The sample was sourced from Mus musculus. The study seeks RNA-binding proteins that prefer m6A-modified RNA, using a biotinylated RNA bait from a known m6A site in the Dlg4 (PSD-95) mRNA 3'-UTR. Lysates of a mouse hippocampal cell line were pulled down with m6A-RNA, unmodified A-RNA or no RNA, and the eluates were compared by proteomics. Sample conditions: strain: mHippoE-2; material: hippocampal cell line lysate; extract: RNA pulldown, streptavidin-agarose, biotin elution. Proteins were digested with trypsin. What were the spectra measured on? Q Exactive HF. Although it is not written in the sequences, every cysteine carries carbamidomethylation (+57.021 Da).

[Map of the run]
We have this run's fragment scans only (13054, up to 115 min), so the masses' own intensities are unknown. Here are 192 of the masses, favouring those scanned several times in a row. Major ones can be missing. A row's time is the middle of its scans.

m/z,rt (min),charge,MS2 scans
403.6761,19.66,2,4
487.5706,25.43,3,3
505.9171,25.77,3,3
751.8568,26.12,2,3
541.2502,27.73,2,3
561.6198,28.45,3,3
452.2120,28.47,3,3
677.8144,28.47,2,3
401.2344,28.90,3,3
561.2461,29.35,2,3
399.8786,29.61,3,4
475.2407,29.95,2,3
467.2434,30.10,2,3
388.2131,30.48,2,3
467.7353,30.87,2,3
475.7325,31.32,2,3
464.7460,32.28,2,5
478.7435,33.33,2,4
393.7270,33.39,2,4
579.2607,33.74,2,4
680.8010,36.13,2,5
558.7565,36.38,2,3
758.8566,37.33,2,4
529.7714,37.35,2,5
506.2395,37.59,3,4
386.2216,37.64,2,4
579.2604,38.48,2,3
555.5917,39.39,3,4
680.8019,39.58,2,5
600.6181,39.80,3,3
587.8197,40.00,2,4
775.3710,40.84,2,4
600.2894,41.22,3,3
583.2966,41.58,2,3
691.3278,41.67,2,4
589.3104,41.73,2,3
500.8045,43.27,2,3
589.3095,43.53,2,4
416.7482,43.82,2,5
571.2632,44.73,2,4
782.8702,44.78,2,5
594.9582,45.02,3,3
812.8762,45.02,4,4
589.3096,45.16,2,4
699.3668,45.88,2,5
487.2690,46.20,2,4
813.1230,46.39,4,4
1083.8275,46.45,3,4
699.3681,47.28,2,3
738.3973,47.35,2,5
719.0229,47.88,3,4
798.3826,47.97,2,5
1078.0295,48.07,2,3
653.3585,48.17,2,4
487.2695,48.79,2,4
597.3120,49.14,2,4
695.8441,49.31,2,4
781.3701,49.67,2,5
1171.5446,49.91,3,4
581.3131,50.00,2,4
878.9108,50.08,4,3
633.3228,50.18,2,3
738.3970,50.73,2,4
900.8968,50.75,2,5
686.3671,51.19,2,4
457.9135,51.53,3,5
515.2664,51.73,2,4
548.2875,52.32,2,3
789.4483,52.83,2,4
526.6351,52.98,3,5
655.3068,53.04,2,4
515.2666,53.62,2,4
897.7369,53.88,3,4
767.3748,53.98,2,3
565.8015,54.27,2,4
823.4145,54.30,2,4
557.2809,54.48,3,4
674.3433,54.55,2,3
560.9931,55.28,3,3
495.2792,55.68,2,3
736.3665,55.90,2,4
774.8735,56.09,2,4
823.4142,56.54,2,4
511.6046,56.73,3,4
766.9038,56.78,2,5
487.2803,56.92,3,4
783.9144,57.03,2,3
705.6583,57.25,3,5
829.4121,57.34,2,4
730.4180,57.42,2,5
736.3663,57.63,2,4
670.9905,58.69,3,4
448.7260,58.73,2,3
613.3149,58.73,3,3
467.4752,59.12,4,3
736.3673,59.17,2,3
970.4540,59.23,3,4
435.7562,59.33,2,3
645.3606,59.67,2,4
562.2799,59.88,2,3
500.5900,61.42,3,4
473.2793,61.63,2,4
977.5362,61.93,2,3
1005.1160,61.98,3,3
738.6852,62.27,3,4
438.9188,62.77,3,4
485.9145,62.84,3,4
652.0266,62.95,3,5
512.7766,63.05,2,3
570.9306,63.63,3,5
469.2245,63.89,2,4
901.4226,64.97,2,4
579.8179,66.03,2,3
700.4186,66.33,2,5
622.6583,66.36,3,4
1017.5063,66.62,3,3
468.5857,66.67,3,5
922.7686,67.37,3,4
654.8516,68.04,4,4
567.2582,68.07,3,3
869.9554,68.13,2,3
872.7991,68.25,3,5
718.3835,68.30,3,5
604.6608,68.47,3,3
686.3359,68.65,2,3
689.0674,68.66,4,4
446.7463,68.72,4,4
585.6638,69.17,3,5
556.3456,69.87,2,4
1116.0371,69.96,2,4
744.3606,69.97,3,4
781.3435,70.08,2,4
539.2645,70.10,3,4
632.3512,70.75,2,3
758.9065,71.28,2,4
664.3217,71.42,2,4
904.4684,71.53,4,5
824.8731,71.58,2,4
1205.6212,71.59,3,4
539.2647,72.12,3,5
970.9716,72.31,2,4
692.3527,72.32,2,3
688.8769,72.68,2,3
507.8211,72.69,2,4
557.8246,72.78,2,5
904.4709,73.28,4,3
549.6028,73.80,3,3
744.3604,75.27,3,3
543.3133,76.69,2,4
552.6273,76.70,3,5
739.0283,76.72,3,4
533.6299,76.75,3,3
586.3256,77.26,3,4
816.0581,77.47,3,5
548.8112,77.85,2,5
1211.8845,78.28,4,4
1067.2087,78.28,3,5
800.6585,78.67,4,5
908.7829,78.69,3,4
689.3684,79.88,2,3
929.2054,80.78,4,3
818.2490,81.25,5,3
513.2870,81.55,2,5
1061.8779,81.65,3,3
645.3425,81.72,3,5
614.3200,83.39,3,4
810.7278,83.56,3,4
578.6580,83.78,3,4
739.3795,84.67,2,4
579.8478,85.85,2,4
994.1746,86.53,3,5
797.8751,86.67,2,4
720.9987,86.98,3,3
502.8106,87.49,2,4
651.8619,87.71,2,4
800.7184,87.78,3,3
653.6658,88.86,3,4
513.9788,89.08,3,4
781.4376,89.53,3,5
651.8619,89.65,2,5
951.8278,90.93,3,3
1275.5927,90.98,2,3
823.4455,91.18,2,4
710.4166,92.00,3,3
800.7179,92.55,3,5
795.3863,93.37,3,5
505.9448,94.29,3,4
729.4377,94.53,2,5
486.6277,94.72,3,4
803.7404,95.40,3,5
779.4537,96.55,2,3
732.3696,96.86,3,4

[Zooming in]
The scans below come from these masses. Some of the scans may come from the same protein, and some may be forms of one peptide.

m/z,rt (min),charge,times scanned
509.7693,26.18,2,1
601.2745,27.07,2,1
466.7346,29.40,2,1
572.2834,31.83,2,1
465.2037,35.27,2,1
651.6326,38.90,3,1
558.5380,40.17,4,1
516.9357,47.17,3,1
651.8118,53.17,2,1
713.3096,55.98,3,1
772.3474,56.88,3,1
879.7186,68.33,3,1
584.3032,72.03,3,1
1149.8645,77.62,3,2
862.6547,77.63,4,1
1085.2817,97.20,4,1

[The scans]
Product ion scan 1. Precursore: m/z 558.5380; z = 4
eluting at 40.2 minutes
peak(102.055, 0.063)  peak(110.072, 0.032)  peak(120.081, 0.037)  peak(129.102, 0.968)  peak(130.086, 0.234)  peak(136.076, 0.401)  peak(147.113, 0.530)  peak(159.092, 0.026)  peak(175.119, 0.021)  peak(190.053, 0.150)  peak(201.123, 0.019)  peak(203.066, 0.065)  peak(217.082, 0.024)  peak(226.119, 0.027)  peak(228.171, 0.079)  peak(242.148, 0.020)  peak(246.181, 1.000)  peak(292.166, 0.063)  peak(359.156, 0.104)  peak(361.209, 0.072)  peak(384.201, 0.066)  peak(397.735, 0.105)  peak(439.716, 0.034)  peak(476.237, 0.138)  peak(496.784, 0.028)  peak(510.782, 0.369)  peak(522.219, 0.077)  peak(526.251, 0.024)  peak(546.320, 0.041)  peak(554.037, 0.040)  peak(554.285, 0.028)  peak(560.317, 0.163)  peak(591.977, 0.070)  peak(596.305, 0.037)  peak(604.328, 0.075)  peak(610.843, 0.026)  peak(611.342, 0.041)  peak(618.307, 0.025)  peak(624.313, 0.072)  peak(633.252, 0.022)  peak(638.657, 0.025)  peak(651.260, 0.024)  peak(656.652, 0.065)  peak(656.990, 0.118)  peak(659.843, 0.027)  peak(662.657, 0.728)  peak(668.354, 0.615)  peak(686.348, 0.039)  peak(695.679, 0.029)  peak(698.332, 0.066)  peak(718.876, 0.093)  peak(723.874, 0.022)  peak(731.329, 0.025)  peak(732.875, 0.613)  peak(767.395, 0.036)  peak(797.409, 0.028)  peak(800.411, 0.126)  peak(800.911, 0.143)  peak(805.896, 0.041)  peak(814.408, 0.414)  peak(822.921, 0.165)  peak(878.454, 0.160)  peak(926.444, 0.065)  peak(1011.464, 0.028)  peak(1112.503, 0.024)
Peptide call: no confident match

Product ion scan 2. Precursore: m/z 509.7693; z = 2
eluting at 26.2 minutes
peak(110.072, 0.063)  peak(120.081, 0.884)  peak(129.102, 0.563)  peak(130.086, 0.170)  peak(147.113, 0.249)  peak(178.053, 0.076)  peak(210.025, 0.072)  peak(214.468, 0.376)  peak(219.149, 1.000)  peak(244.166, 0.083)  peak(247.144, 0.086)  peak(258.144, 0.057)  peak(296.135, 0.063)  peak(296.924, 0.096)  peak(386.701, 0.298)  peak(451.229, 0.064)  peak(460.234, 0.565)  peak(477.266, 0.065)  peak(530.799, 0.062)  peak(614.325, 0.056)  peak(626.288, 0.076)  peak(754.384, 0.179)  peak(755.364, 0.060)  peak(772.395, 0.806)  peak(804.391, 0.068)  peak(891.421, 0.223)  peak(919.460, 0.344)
Peptide call: VFGTHTTQK (99%)
Source protein: Kinesin-like protein KIF23 (Kif23, E9Q5G3)
Fragment assignments:
219.149  a2
120.081  immonium F
772.395  y7
460.234  y8++
129.102  y1-H2O
919.460  y8
386.701  y7++
147.113  y1
754.384  y7-H2O
130.086  y1-NH3
247.144  b2
477.266  y4
451.229  y8-H2O++
110.072  immonium H
296.135  GTH internal
755.364  y7-NH3
258.144  y2-NH3
614.325  y5

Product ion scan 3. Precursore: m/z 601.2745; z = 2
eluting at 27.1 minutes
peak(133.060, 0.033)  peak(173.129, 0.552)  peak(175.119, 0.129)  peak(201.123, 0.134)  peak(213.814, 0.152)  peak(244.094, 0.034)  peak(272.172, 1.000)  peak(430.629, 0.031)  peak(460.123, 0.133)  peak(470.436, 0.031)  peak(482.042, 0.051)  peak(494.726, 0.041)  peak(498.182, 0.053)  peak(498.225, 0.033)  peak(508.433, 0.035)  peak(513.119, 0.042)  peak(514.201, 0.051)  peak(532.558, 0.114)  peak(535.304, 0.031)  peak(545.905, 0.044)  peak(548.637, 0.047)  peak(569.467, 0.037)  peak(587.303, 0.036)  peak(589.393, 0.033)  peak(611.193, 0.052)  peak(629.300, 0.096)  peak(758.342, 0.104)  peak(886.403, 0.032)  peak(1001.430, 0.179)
Peptide call: SLDQENQDPR (99%)
Source protein: Tastin (Troap, B7ZNG4)
Fragment assignments:
272.172  y2
173.129  a2
1001.430  y8
201.123  b2
175.119  y1
758.342  y6
629.300  y5
244.094  DQ internal
886.403  y7

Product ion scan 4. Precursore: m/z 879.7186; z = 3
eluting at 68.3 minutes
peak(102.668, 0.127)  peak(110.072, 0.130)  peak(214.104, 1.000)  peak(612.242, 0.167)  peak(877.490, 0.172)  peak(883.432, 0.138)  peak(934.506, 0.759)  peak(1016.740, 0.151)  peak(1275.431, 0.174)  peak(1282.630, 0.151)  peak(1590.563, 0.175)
Peptide call: [-17.0265]-QEDVEDHYEM[+15.9949]GEELGSGQFAIVR (60%)
Source protein: Death-associated protein kinase 3 (Dapk3, O54784), if the peptide is right
Fragment assignments:
934.506  y9
1590.563  b13
1275.431  b10
877.490  y8
110.072  immonium H

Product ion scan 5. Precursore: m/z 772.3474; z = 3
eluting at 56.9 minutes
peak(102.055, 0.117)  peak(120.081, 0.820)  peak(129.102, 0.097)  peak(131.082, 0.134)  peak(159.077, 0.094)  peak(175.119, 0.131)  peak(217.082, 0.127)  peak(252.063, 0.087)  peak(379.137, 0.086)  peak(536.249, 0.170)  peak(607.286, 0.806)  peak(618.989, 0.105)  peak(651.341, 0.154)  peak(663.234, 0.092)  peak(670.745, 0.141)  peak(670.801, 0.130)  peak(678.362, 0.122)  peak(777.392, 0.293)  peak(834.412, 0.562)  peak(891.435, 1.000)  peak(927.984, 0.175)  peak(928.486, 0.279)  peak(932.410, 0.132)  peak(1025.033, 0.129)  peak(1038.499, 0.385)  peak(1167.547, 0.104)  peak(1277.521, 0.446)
Peptide call: KGWSESEQSEEFGGGIATMER (90%)
Source protein: LIM domain and actin-binding protein 1 (Lima1, Q9ERG0)
Fragment assignments:
891.435  y9
120.081  immonium F
607.286  y5
834.412  y8
1277.521  b11
1038.499  y10
777.392  y7
536.249  y4
932.410  b8
175.119  y1
217.082  SE internal
102.055  immonium E
1167.547  y11

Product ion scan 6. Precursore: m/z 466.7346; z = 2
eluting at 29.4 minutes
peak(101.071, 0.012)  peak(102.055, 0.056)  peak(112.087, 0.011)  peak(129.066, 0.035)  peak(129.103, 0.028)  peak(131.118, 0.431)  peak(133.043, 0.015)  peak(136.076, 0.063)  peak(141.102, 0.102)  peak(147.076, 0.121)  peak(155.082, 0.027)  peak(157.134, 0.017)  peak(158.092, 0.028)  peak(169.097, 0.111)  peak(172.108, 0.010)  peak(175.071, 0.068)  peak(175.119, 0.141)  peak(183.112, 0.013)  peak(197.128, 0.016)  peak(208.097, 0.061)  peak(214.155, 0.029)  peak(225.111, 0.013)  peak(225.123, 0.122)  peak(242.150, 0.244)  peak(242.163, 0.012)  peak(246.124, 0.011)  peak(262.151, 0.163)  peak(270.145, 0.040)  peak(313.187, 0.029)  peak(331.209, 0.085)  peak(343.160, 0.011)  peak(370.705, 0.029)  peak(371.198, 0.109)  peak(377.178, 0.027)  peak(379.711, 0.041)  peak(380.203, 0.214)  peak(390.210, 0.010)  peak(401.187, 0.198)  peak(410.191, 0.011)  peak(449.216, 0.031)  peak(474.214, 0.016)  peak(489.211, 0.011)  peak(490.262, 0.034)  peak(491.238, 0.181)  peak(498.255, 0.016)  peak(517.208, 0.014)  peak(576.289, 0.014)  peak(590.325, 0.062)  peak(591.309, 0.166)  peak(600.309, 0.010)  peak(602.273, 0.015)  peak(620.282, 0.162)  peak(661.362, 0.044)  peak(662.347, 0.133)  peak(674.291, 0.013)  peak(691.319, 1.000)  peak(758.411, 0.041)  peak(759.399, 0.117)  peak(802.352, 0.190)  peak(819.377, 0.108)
Peptide call: LQAECGVR (99%)
Source protein: Death-associated protein kinase 3 (Dapk3, O54784)
Fragment assignments:
691.319  y6
242.150  b2
401.187  y7-H2O++
802.352  y7-NH3
491.238  y4
620.282  y5
175.119  y1
225.123  b2-NH3
819.377  y7
331.209  y3
102.055  immonium E
214.155  a2
313.187  b3
158.092  y1-NH3
474.214  y4-NH3
602.273  y5-H2O
133.043  immonium C(cam)
674.291  y6-NH3
101.071  immonium Q
112.087  immonium R-NH3
246.124  y4++
410.191  y7++

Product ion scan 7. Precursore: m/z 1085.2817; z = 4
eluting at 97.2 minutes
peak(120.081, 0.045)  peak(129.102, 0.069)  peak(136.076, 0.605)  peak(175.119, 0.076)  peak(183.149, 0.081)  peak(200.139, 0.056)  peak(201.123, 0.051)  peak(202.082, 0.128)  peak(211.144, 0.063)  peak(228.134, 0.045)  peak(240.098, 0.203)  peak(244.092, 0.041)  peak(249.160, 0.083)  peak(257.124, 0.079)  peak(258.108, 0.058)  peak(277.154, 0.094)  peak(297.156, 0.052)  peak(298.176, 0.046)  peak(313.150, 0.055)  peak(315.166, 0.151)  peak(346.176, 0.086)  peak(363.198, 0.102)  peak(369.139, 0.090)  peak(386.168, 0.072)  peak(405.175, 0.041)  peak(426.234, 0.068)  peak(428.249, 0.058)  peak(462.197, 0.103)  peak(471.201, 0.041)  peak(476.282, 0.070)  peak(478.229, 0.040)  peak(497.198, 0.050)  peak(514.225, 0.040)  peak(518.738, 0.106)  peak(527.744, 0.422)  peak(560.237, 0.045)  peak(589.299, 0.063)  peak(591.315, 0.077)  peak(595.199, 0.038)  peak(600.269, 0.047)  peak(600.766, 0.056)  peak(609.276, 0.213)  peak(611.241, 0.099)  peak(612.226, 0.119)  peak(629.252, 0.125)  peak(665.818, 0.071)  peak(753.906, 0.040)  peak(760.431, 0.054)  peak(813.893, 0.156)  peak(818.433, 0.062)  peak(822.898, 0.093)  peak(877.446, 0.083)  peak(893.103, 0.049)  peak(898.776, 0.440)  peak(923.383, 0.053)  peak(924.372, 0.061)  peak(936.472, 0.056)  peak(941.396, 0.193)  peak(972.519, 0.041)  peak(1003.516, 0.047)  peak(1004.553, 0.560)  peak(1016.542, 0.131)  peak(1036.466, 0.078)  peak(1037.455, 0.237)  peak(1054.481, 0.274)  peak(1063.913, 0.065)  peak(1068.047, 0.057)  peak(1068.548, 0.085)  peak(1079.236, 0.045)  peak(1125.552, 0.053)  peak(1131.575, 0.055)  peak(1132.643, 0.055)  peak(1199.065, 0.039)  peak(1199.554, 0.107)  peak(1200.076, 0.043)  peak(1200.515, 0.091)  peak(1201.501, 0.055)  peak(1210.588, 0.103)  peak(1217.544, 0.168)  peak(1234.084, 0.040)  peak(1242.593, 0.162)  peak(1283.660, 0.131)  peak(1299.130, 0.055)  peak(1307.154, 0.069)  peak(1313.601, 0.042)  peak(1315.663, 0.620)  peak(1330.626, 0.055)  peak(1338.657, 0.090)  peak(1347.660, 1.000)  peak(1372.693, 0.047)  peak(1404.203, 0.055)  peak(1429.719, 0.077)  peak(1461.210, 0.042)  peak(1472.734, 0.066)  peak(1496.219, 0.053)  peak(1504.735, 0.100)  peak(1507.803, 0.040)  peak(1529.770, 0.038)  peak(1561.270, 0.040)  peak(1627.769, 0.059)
Peptide call: QQEQDPTNLYISNLPLSM[+15.9949]DEQELENM[+15.9949]LKPFGQVISTR (99%)
Source protein: RNA-binding motif, single-stranded-interacting protein 1 (Rbms1, Q91W59)
Fragment assignments:
1347.660  y23++
1315.663  y23-CH4SO++
136.076  immonium Y
1004.553  y9
898.776  y23+++
1054.481  b9
1037.455  b9-NH3
240.098  b2-NH3
941.396  b8
1217.544  b10
1242.593  y21++
315.166  ISN internal
202.082  SN internal
629.252  b5
612.226  b5-NH3
1210.588  y21-CH4SO++
363.198  y3
1504.735  y26++
611.241  b5-H2O
277.154  LY internal
1200.515  b10-NH3
369.139  b3-NH3
1338.657  y23-H2O++
346.176  y3-NH3
1068.548  y18++ 13C
249.160  LY-CO internal
183.149  LP-CO internal
257.124  b2
1036.466  b9-H2O
175.119  y1
386.168  b3
476.282  y4
426.234  PTNL internal
1472.734  y26-CH4SO++
589.299  PTNLY internal
211.144  LP internal
818.433  y14++
924.372  b8-NH3
1627.769  b14-NH3
258.108  QE internal
428.249  ISNL internal
1068.047  y18++
200.139  NL-CO internal
936.472  y24+++
1404.203  y24++
1132.643  y10
313.150  PTN internal
1330.626  b11
1299.130  y22++
760.431  y7
923.383  b8-H2O
1496.219  y26-NH3++
1125.552  y19++
297.156  ISN-H2O internal
201.123  IS internal
497.198  b4-NH3
1003.516  y17++
298.176  PLS internal
228.134  NL internal
560.237  PLSM[+15.9949]D internal
120.081  immonium F
1461.210  y25++
1313.601  b11-NH3
244.092  QD internal
753.906  y13++
1561.270  y27++
1234.084  y21-NH3++
514.225  b4
478.229  YISN internal
1199.065  y20++

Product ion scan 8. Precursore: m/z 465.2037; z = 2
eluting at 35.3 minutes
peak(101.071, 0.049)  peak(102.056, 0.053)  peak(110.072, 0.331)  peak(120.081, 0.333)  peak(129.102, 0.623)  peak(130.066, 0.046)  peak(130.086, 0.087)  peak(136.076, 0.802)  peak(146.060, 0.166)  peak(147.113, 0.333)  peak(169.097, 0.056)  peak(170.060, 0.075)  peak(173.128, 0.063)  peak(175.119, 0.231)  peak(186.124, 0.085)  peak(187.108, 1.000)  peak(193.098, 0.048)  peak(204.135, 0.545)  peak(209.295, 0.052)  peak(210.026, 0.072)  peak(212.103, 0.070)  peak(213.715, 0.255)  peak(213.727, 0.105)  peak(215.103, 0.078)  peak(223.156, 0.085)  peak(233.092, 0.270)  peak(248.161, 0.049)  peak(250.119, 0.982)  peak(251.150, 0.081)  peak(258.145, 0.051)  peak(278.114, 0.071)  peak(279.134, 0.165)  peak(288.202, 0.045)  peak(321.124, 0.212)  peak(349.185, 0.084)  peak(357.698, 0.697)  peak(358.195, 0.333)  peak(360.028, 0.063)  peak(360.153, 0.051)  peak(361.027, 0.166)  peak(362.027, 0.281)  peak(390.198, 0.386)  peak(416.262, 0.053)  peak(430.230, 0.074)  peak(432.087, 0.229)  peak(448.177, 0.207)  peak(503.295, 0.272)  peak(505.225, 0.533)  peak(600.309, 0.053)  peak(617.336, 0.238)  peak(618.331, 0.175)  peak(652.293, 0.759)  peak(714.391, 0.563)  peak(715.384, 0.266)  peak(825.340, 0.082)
Peptide call: NYFDGEGK (99%)
Source protein: Kinesin-like protein KIF23 (Kif23, E9Q5G3)
Fragment assignments:
187.108  y2-NH3
250.119  a2
136.076  immonium Y
652.293  y6
129.102  y1-H2O
204.135  y2
505.225  y5
390.198  y4
147.113  y1
120.081  immonium F
130.086  y1-NH3
186.124  y2-H2O
278.114  b2
102.056  immonium E

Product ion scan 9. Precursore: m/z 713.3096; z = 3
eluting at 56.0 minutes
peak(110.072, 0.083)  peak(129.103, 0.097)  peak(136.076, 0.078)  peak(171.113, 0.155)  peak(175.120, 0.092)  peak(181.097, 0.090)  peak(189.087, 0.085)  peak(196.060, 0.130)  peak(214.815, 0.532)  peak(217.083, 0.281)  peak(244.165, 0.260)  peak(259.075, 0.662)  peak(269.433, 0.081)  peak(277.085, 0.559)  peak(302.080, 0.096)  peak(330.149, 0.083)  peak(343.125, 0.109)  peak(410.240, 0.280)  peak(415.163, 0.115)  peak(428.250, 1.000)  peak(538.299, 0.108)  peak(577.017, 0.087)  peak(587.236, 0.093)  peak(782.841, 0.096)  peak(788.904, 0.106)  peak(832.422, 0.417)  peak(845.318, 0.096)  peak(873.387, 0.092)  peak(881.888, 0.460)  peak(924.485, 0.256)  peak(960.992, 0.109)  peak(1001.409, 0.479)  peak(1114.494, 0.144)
Peptide call: EM[+15.9949]VPTFSSEIGVEEDHCR (90%)
Source protein: Kinesin-like protein KIF23 (Kif23, E9Q5G3)
Fragment assignments:
259.075  b2-H2O
277.085  b2
1001.409  y8
881.888  y15++
1114.494  y9
782.841  y13++
845.318  y6
587.236  y4
175.120  y1
110.072  immonium H

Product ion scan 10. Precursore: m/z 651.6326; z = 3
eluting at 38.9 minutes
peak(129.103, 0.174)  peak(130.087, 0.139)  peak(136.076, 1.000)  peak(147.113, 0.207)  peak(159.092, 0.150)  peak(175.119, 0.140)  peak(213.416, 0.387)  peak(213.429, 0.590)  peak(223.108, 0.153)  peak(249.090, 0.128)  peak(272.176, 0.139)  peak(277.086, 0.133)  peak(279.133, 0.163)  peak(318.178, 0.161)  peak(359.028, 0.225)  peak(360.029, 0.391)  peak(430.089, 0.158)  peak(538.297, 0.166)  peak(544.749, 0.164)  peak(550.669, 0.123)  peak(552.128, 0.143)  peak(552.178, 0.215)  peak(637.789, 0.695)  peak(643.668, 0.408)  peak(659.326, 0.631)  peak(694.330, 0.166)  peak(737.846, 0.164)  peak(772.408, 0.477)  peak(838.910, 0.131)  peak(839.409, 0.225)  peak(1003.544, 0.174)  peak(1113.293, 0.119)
Peptide call: M[+15.9949]ESTEKCEAVIGHFNGK (90%)
Source protein: RNA-binding motif, single-stranded-interacting protein 1 (Rbms1, Q91W59)
Fragment assignments:
659.326  y6
772.408  y7
839.409  y15++ 13C
147.113  y1
129.103  y1-H2O
318.178  y3
130.087  y1-NH3
277.086  b2
838.910  y15++
249.090  a2

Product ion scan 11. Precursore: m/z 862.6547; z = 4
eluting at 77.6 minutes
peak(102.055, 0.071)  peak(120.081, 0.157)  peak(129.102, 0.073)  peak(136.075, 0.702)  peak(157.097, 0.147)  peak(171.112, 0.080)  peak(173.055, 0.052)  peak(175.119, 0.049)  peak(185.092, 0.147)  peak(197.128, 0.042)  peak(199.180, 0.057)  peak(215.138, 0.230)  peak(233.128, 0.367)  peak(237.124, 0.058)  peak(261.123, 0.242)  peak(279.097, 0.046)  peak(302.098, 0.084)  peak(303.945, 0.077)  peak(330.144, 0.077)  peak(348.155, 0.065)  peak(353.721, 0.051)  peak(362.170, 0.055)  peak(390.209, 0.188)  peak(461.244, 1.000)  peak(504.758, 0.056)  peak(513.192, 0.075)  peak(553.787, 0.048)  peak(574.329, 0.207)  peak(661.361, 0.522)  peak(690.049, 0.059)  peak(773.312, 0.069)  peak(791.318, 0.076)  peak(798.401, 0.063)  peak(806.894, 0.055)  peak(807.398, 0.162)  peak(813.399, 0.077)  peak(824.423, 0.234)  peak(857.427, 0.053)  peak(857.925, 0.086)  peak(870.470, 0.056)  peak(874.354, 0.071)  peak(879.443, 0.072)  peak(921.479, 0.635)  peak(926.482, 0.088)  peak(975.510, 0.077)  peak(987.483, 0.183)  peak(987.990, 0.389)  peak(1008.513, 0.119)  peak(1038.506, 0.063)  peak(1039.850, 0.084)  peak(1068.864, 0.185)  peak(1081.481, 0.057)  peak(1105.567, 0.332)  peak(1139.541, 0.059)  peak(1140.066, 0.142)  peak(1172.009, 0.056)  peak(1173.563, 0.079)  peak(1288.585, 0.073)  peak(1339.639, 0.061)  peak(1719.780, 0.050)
Peptide call: DGEAGM[+15.9949]TLTYDPTTAALHNGFYPSPYSIATNR (90%)
Source protein: RNA-binding motif, single-stranded-interacting protein 1 (Rbms1, Q91W59)
Fragment assignments:
461.244  y4
136.075  immonium Y
921.479  y8
661.361  y6
233.128  YP-CO internal
1105.567  y10
261.123  YP internal
824.423  y7
215.138  TL internal
574.329  y5
390.209  y3
807.398  y7-NH3
120.081  immonium F
157.097  PS-CO internal
185.092  PS internal
1008.513  y9
302.098  b3
330.144  YPS-H2O internal
791.318  b8
513.192  b6-CH4SO
874.354  b9-H2O
102.055  immonium E
773.312  b8-H2O
348.155  YPS internal
1081.481  b21-H2O++
504.758  y9++
1172.009  b22++
173.055  b2
175.119  y1
279.097  YD internal
197.128  TL-H2O internal

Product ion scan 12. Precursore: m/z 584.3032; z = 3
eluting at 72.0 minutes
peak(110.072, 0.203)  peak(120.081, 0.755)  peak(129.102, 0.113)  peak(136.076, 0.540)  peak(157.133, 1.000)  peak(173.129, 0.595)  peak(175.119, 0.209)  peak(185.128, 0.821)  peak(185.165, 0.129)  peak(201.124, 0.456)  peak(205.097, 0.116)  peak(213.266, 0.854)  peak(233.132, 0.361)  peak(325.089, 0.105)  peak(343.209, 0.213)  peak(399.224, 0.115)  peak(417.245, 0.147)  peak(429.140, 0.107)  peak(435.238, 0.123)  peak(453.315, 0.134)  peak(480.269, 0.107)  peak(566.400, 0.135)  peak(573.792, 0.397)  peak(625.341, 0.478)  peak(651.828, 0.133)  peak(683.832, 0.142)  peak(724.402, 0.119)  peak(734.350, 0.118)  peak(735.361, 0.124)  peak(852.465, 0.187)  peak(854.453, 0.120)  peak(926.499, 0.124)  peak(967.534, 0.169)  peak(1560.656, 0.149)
Peptide call: ALVTGYFM[+15.9949]QVAHLER (99%)
Source protein: ATP-dependent RNA helicase DHX15 (Dhx15, O35286)
Fragment assignments:
157.133  a2
185.128  b2
120.081  immonium F
173.129  VT-CO internal
136.076  immonium Y
625.341  y5
201.124  VT internal
573.792  y9++
175.119  y1
110.072  immonium H
852.465  y7
417.245  y3
683.832  y11++
651.828  y11-CH4SO++
724.402  y6
734.350  y12++

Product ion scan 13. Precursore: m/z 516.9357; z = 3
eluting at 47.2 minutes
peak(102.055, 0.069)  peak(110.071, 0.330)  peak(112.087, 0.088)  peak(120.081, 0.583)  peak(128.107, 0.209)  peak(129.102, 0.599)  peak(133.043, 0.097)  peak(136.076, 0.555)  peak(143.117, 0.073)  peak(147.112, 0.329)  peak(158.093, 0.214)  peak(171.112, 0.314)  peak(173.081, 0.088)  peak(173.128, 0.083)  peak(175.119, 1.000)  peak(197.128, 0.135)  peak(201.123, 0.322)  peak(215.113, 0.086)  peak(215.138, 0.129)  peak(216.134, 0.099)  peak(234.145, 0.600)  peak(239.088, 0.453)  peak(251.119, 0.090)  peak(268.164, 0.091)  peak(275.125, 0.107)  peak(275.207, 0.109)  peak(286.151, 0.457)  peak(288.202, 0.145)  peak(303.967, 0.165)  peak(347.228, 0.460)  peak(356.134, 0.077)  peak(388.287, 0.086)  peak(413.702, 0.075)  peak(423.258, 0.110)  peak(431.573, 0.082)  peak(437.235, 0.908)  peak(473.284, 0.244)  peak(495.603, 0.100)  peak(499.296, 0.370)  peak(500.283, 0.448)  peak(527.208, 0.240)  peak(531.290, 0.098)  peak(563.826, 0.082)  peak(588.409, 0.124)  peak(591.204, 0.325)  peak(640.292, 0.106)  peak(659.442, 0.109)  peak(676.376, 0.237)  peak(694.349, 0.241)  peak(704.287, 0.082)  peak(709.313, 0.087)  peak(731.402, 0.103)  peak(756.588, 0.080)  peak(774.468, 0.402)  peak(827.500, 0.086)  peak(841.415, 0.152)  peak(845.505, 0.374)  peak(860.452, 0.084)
Peptide call: M[+15.9949]EEQGLADASLLKK (99%)
Source protein: Ataxin-10 (Atxn10, P28658)
Fragment assignments:
129.102  y1-H2O
774.468  y7
845.505  y8
499.296  y10-H2O++
147.112  y1
591.204  b5
527.208  b5-CH4SO
588.409  y5
423.258  y8++
275.207  y2
659.442  y6
640.292  b6-CH4SO
495.603  p-CH4SO+++
388.287  y3
827.500  y8-H2O
563.826  y11-NH3++
704.287  b6
102.055  immonium E

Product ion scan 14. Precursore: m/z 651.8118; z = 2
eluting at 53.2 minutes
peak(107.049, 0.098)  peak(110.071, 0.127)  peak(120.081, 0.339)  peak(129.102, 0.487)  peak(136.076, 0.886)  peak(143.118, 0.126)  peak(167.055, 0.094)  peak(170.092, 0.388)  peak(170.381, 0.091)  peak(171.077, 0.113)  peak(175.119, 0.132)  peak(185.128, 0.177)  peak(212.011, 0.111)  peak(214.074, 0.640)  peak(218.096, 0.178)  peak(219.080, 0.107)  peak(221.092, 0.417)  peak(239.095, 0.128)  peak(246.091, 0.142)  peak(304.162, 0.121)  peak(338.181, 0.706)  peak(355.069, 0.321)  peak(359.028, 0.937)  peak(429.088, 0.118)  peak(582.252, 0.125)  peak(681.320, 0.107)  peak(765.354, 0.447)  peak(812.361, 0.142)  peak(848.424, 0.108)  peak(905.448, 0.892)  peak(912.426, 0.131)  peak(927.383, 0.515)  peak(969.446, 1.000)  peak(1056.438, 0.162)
Peptide call: YGIGFTNM[+15.9949]VER (99%)
Source protein: G/T mismatch-specific thymine DNA glycosylase (Tdg, P56581)
Fragment assignments:
969.446  y8
905.448  y8-CH4SO
136.076  immonium Y
765.354  y6
221.092  b2
120.081  immonium F
175.119  y1
912.426  y7
304.162  y2
848.424  y7-CH4SO

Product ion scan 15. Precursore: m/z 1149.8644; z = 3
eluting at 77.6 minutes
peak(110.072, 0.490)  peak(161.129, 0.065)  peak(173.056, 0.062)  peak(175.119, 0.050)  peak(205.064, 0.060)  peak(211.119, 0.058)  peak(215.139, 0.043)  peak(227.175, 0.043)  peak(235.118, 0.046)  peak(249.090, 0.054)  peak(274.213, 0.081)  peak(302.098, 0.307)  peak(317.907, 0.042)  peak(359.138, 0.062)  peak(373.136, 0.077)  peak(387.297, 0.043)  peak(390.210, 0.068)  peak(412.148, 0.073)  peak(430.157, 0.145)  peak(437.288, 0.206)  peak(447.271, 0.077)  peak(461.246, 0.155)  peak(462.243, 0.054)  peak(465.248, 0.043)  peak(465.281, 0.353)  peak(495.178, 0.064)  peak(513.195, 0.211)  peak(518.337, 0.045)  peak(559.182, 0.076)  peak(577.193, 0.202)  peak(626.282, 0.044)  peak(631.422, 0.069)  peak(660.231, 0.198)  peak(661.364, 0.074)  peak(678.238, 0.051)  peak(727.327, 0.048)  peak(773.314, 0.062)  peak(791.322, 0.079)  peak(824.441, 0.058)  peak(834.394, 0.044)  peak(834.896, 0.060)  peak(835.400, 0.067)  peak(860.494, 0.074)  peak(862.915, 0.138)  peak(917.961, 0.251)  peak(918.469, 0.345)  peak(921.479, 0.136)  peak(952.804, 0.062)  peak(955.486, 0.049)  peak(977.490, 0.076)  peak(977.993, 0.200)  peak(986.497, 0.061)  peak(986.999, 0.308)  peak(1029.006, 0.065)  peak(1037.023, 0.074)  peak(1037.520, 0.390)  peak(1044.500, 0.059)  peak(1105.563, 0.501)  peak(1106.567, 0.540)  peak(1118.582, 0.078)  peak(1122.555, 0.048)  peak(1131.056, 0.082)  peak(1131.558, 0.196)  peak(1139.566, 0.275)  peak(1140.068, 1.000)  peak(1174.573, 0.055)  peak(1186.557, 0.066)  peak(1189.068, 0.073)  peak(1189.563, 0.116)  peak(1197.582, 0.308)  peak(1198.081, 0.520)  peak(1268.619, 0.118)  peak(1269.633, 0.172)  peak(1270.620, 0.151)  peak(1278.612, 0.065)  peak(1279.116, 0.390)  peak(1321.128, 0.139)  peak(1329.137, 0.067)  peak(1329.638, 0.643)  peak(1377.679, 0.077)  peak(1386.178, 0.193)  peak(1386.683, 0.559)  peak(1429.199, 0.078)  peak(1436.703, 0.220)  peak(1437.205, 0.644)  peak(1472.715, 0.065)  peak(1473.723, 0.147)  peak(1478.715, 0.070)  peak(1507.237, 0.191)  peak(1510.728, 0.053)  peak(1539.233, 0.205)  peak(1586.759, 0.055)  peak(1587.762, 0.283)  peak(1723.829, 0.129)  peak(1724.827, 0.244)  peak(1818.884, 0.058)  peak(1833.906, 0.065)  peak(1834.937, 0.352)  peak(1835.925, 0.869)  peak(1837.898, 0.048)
The same neutral mass as scan 11, in a different charge state and at about the same time. Shared peaks include that scan's b3, b8, y1, y3, y4, y6, y8 and y10.
Peptide call: DGEAGM[+15.9949]TLTYDPTTAALHNGFYPSPYSIATNR (99%)
Source protein: RNA-binding motif, single-stranded-interacting protein 1 (Rbms1, Q91W59)
Fragment assignments:
1106.567  y10 13C
1105.563  y10
110.072  immonium H
302.098  b3
1139.566  y21++
1724.827  y15 13C
513.195  b6-CH4SO
577.193  b6
660.231  b7-H2O
1131.558  y21-NH3++ 13C
1269.633  y11 13C
461.246  y4
430.157  b5
921.479  y8
1723.829  y15
1268.619  y11
1131.056  y21-NH3++
791.322  b8
373.136  b4
559.182  b6-H2O
661.364  y6
412.148  b5-H2O
390.210  y3
1329.137  y24++
1472.715  y13
1278.612  y23++
773.314  b8-H2O
173.056  b2
1818.884  y16-H2O
1586.759  y14
678.238  b7
175.119  y1
727.327  b8-CH4SO

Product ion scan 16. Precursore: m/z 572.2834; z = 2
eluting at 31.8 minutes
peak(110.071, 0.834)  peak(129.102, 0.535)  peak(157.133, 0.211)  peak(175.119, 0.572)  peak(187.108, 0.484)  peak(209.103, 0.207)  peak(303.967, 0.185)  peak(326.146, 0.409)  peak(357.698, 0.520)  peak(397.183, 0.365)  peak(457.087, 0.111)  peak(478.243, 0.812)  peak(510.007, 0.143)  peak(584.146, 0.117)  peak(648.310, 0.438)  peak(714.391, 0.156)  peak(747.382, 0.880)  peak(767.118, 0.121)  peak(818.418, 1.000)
Peptide call: STHAVELACR (99%)
Source protein: Ataxin-10 (Atxn10, P28658)
Fragment assignments:
818.418  y7
747.382  y6
110.071  immonium H
478.243  y8++
175.119  y1
648.310  y5
326.146  b3
397.183  b4
209.103  HA internal

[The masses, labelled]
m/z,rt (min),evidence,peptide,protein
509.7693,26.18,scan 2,VFGTHTTQK,Kif23
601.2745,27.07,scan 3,SLDQENQDPR,Troap
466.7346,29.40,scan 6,LQAECGVR,Dapk3
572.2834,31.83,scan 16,STHAVELACR,Atxn10
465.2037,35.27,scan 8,NYFDGEGK,Kif23
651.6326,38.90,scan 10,M[+15.9949]ESTEKCEAVIGHFNGK,Rbms1
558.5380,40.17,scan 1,unassigned,-
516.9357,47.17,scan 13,M[+15.9949]EEQGLADASLLKK,Atxn10
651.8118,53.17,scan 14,YGIGFTNM[+15.9949]VER,Tdg
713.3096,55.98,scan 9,EM[+15.9949]VPTFSSEIGVEEDHCR,Kif23
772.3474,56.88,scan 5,KGWSESEQSEEFGGGIATMER,Lima1
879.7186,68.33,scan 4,[-17.0265]-QEDVEDHYEM[+15.9949]GEELGSGQFAIVR (uncertain),"Dapk3, if the peptide is right"
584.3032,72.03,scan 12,ALVTGYFM[+15.9949]QVAHLER,Dhx15
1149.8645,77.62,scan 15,DGEAGM[+15.9949]TLTYDPTTAALHNGFYPSPYSIATNR,Rbms1
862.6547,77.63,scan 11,DGEAGM[+15.9949]TLTYDPTTAALHNGFYPSPYSIATNR,Rbms1
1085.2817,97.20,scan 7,QQEQDPTNLYISNLPLSM[+15.9949]DEQELENM[+15.9949]LKPFGQVISTR,Rbms1

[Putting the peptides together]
- Scans 2, 8 and 9: 3 peptides of Kinesin-like protein KIF23 (Kif23, E9Q5G3). These scans cover residues 78-86, 399-406 and 776-793 of its 953 residues.
- Scans 7, 10, 11 and 15: 3 peptides of RNA-binding motif, single-stranded-interacting protein 1 (Rbms1, Q91W59). These scans cover residues 135-171, 188-204 and 247-278 of its 403 residues.
- Scans 13 and 16: 2 peptides of Ataxin-10 (Atxn10, P28658). These scans cover residues 57-66 and 439-452 of its 475 residues.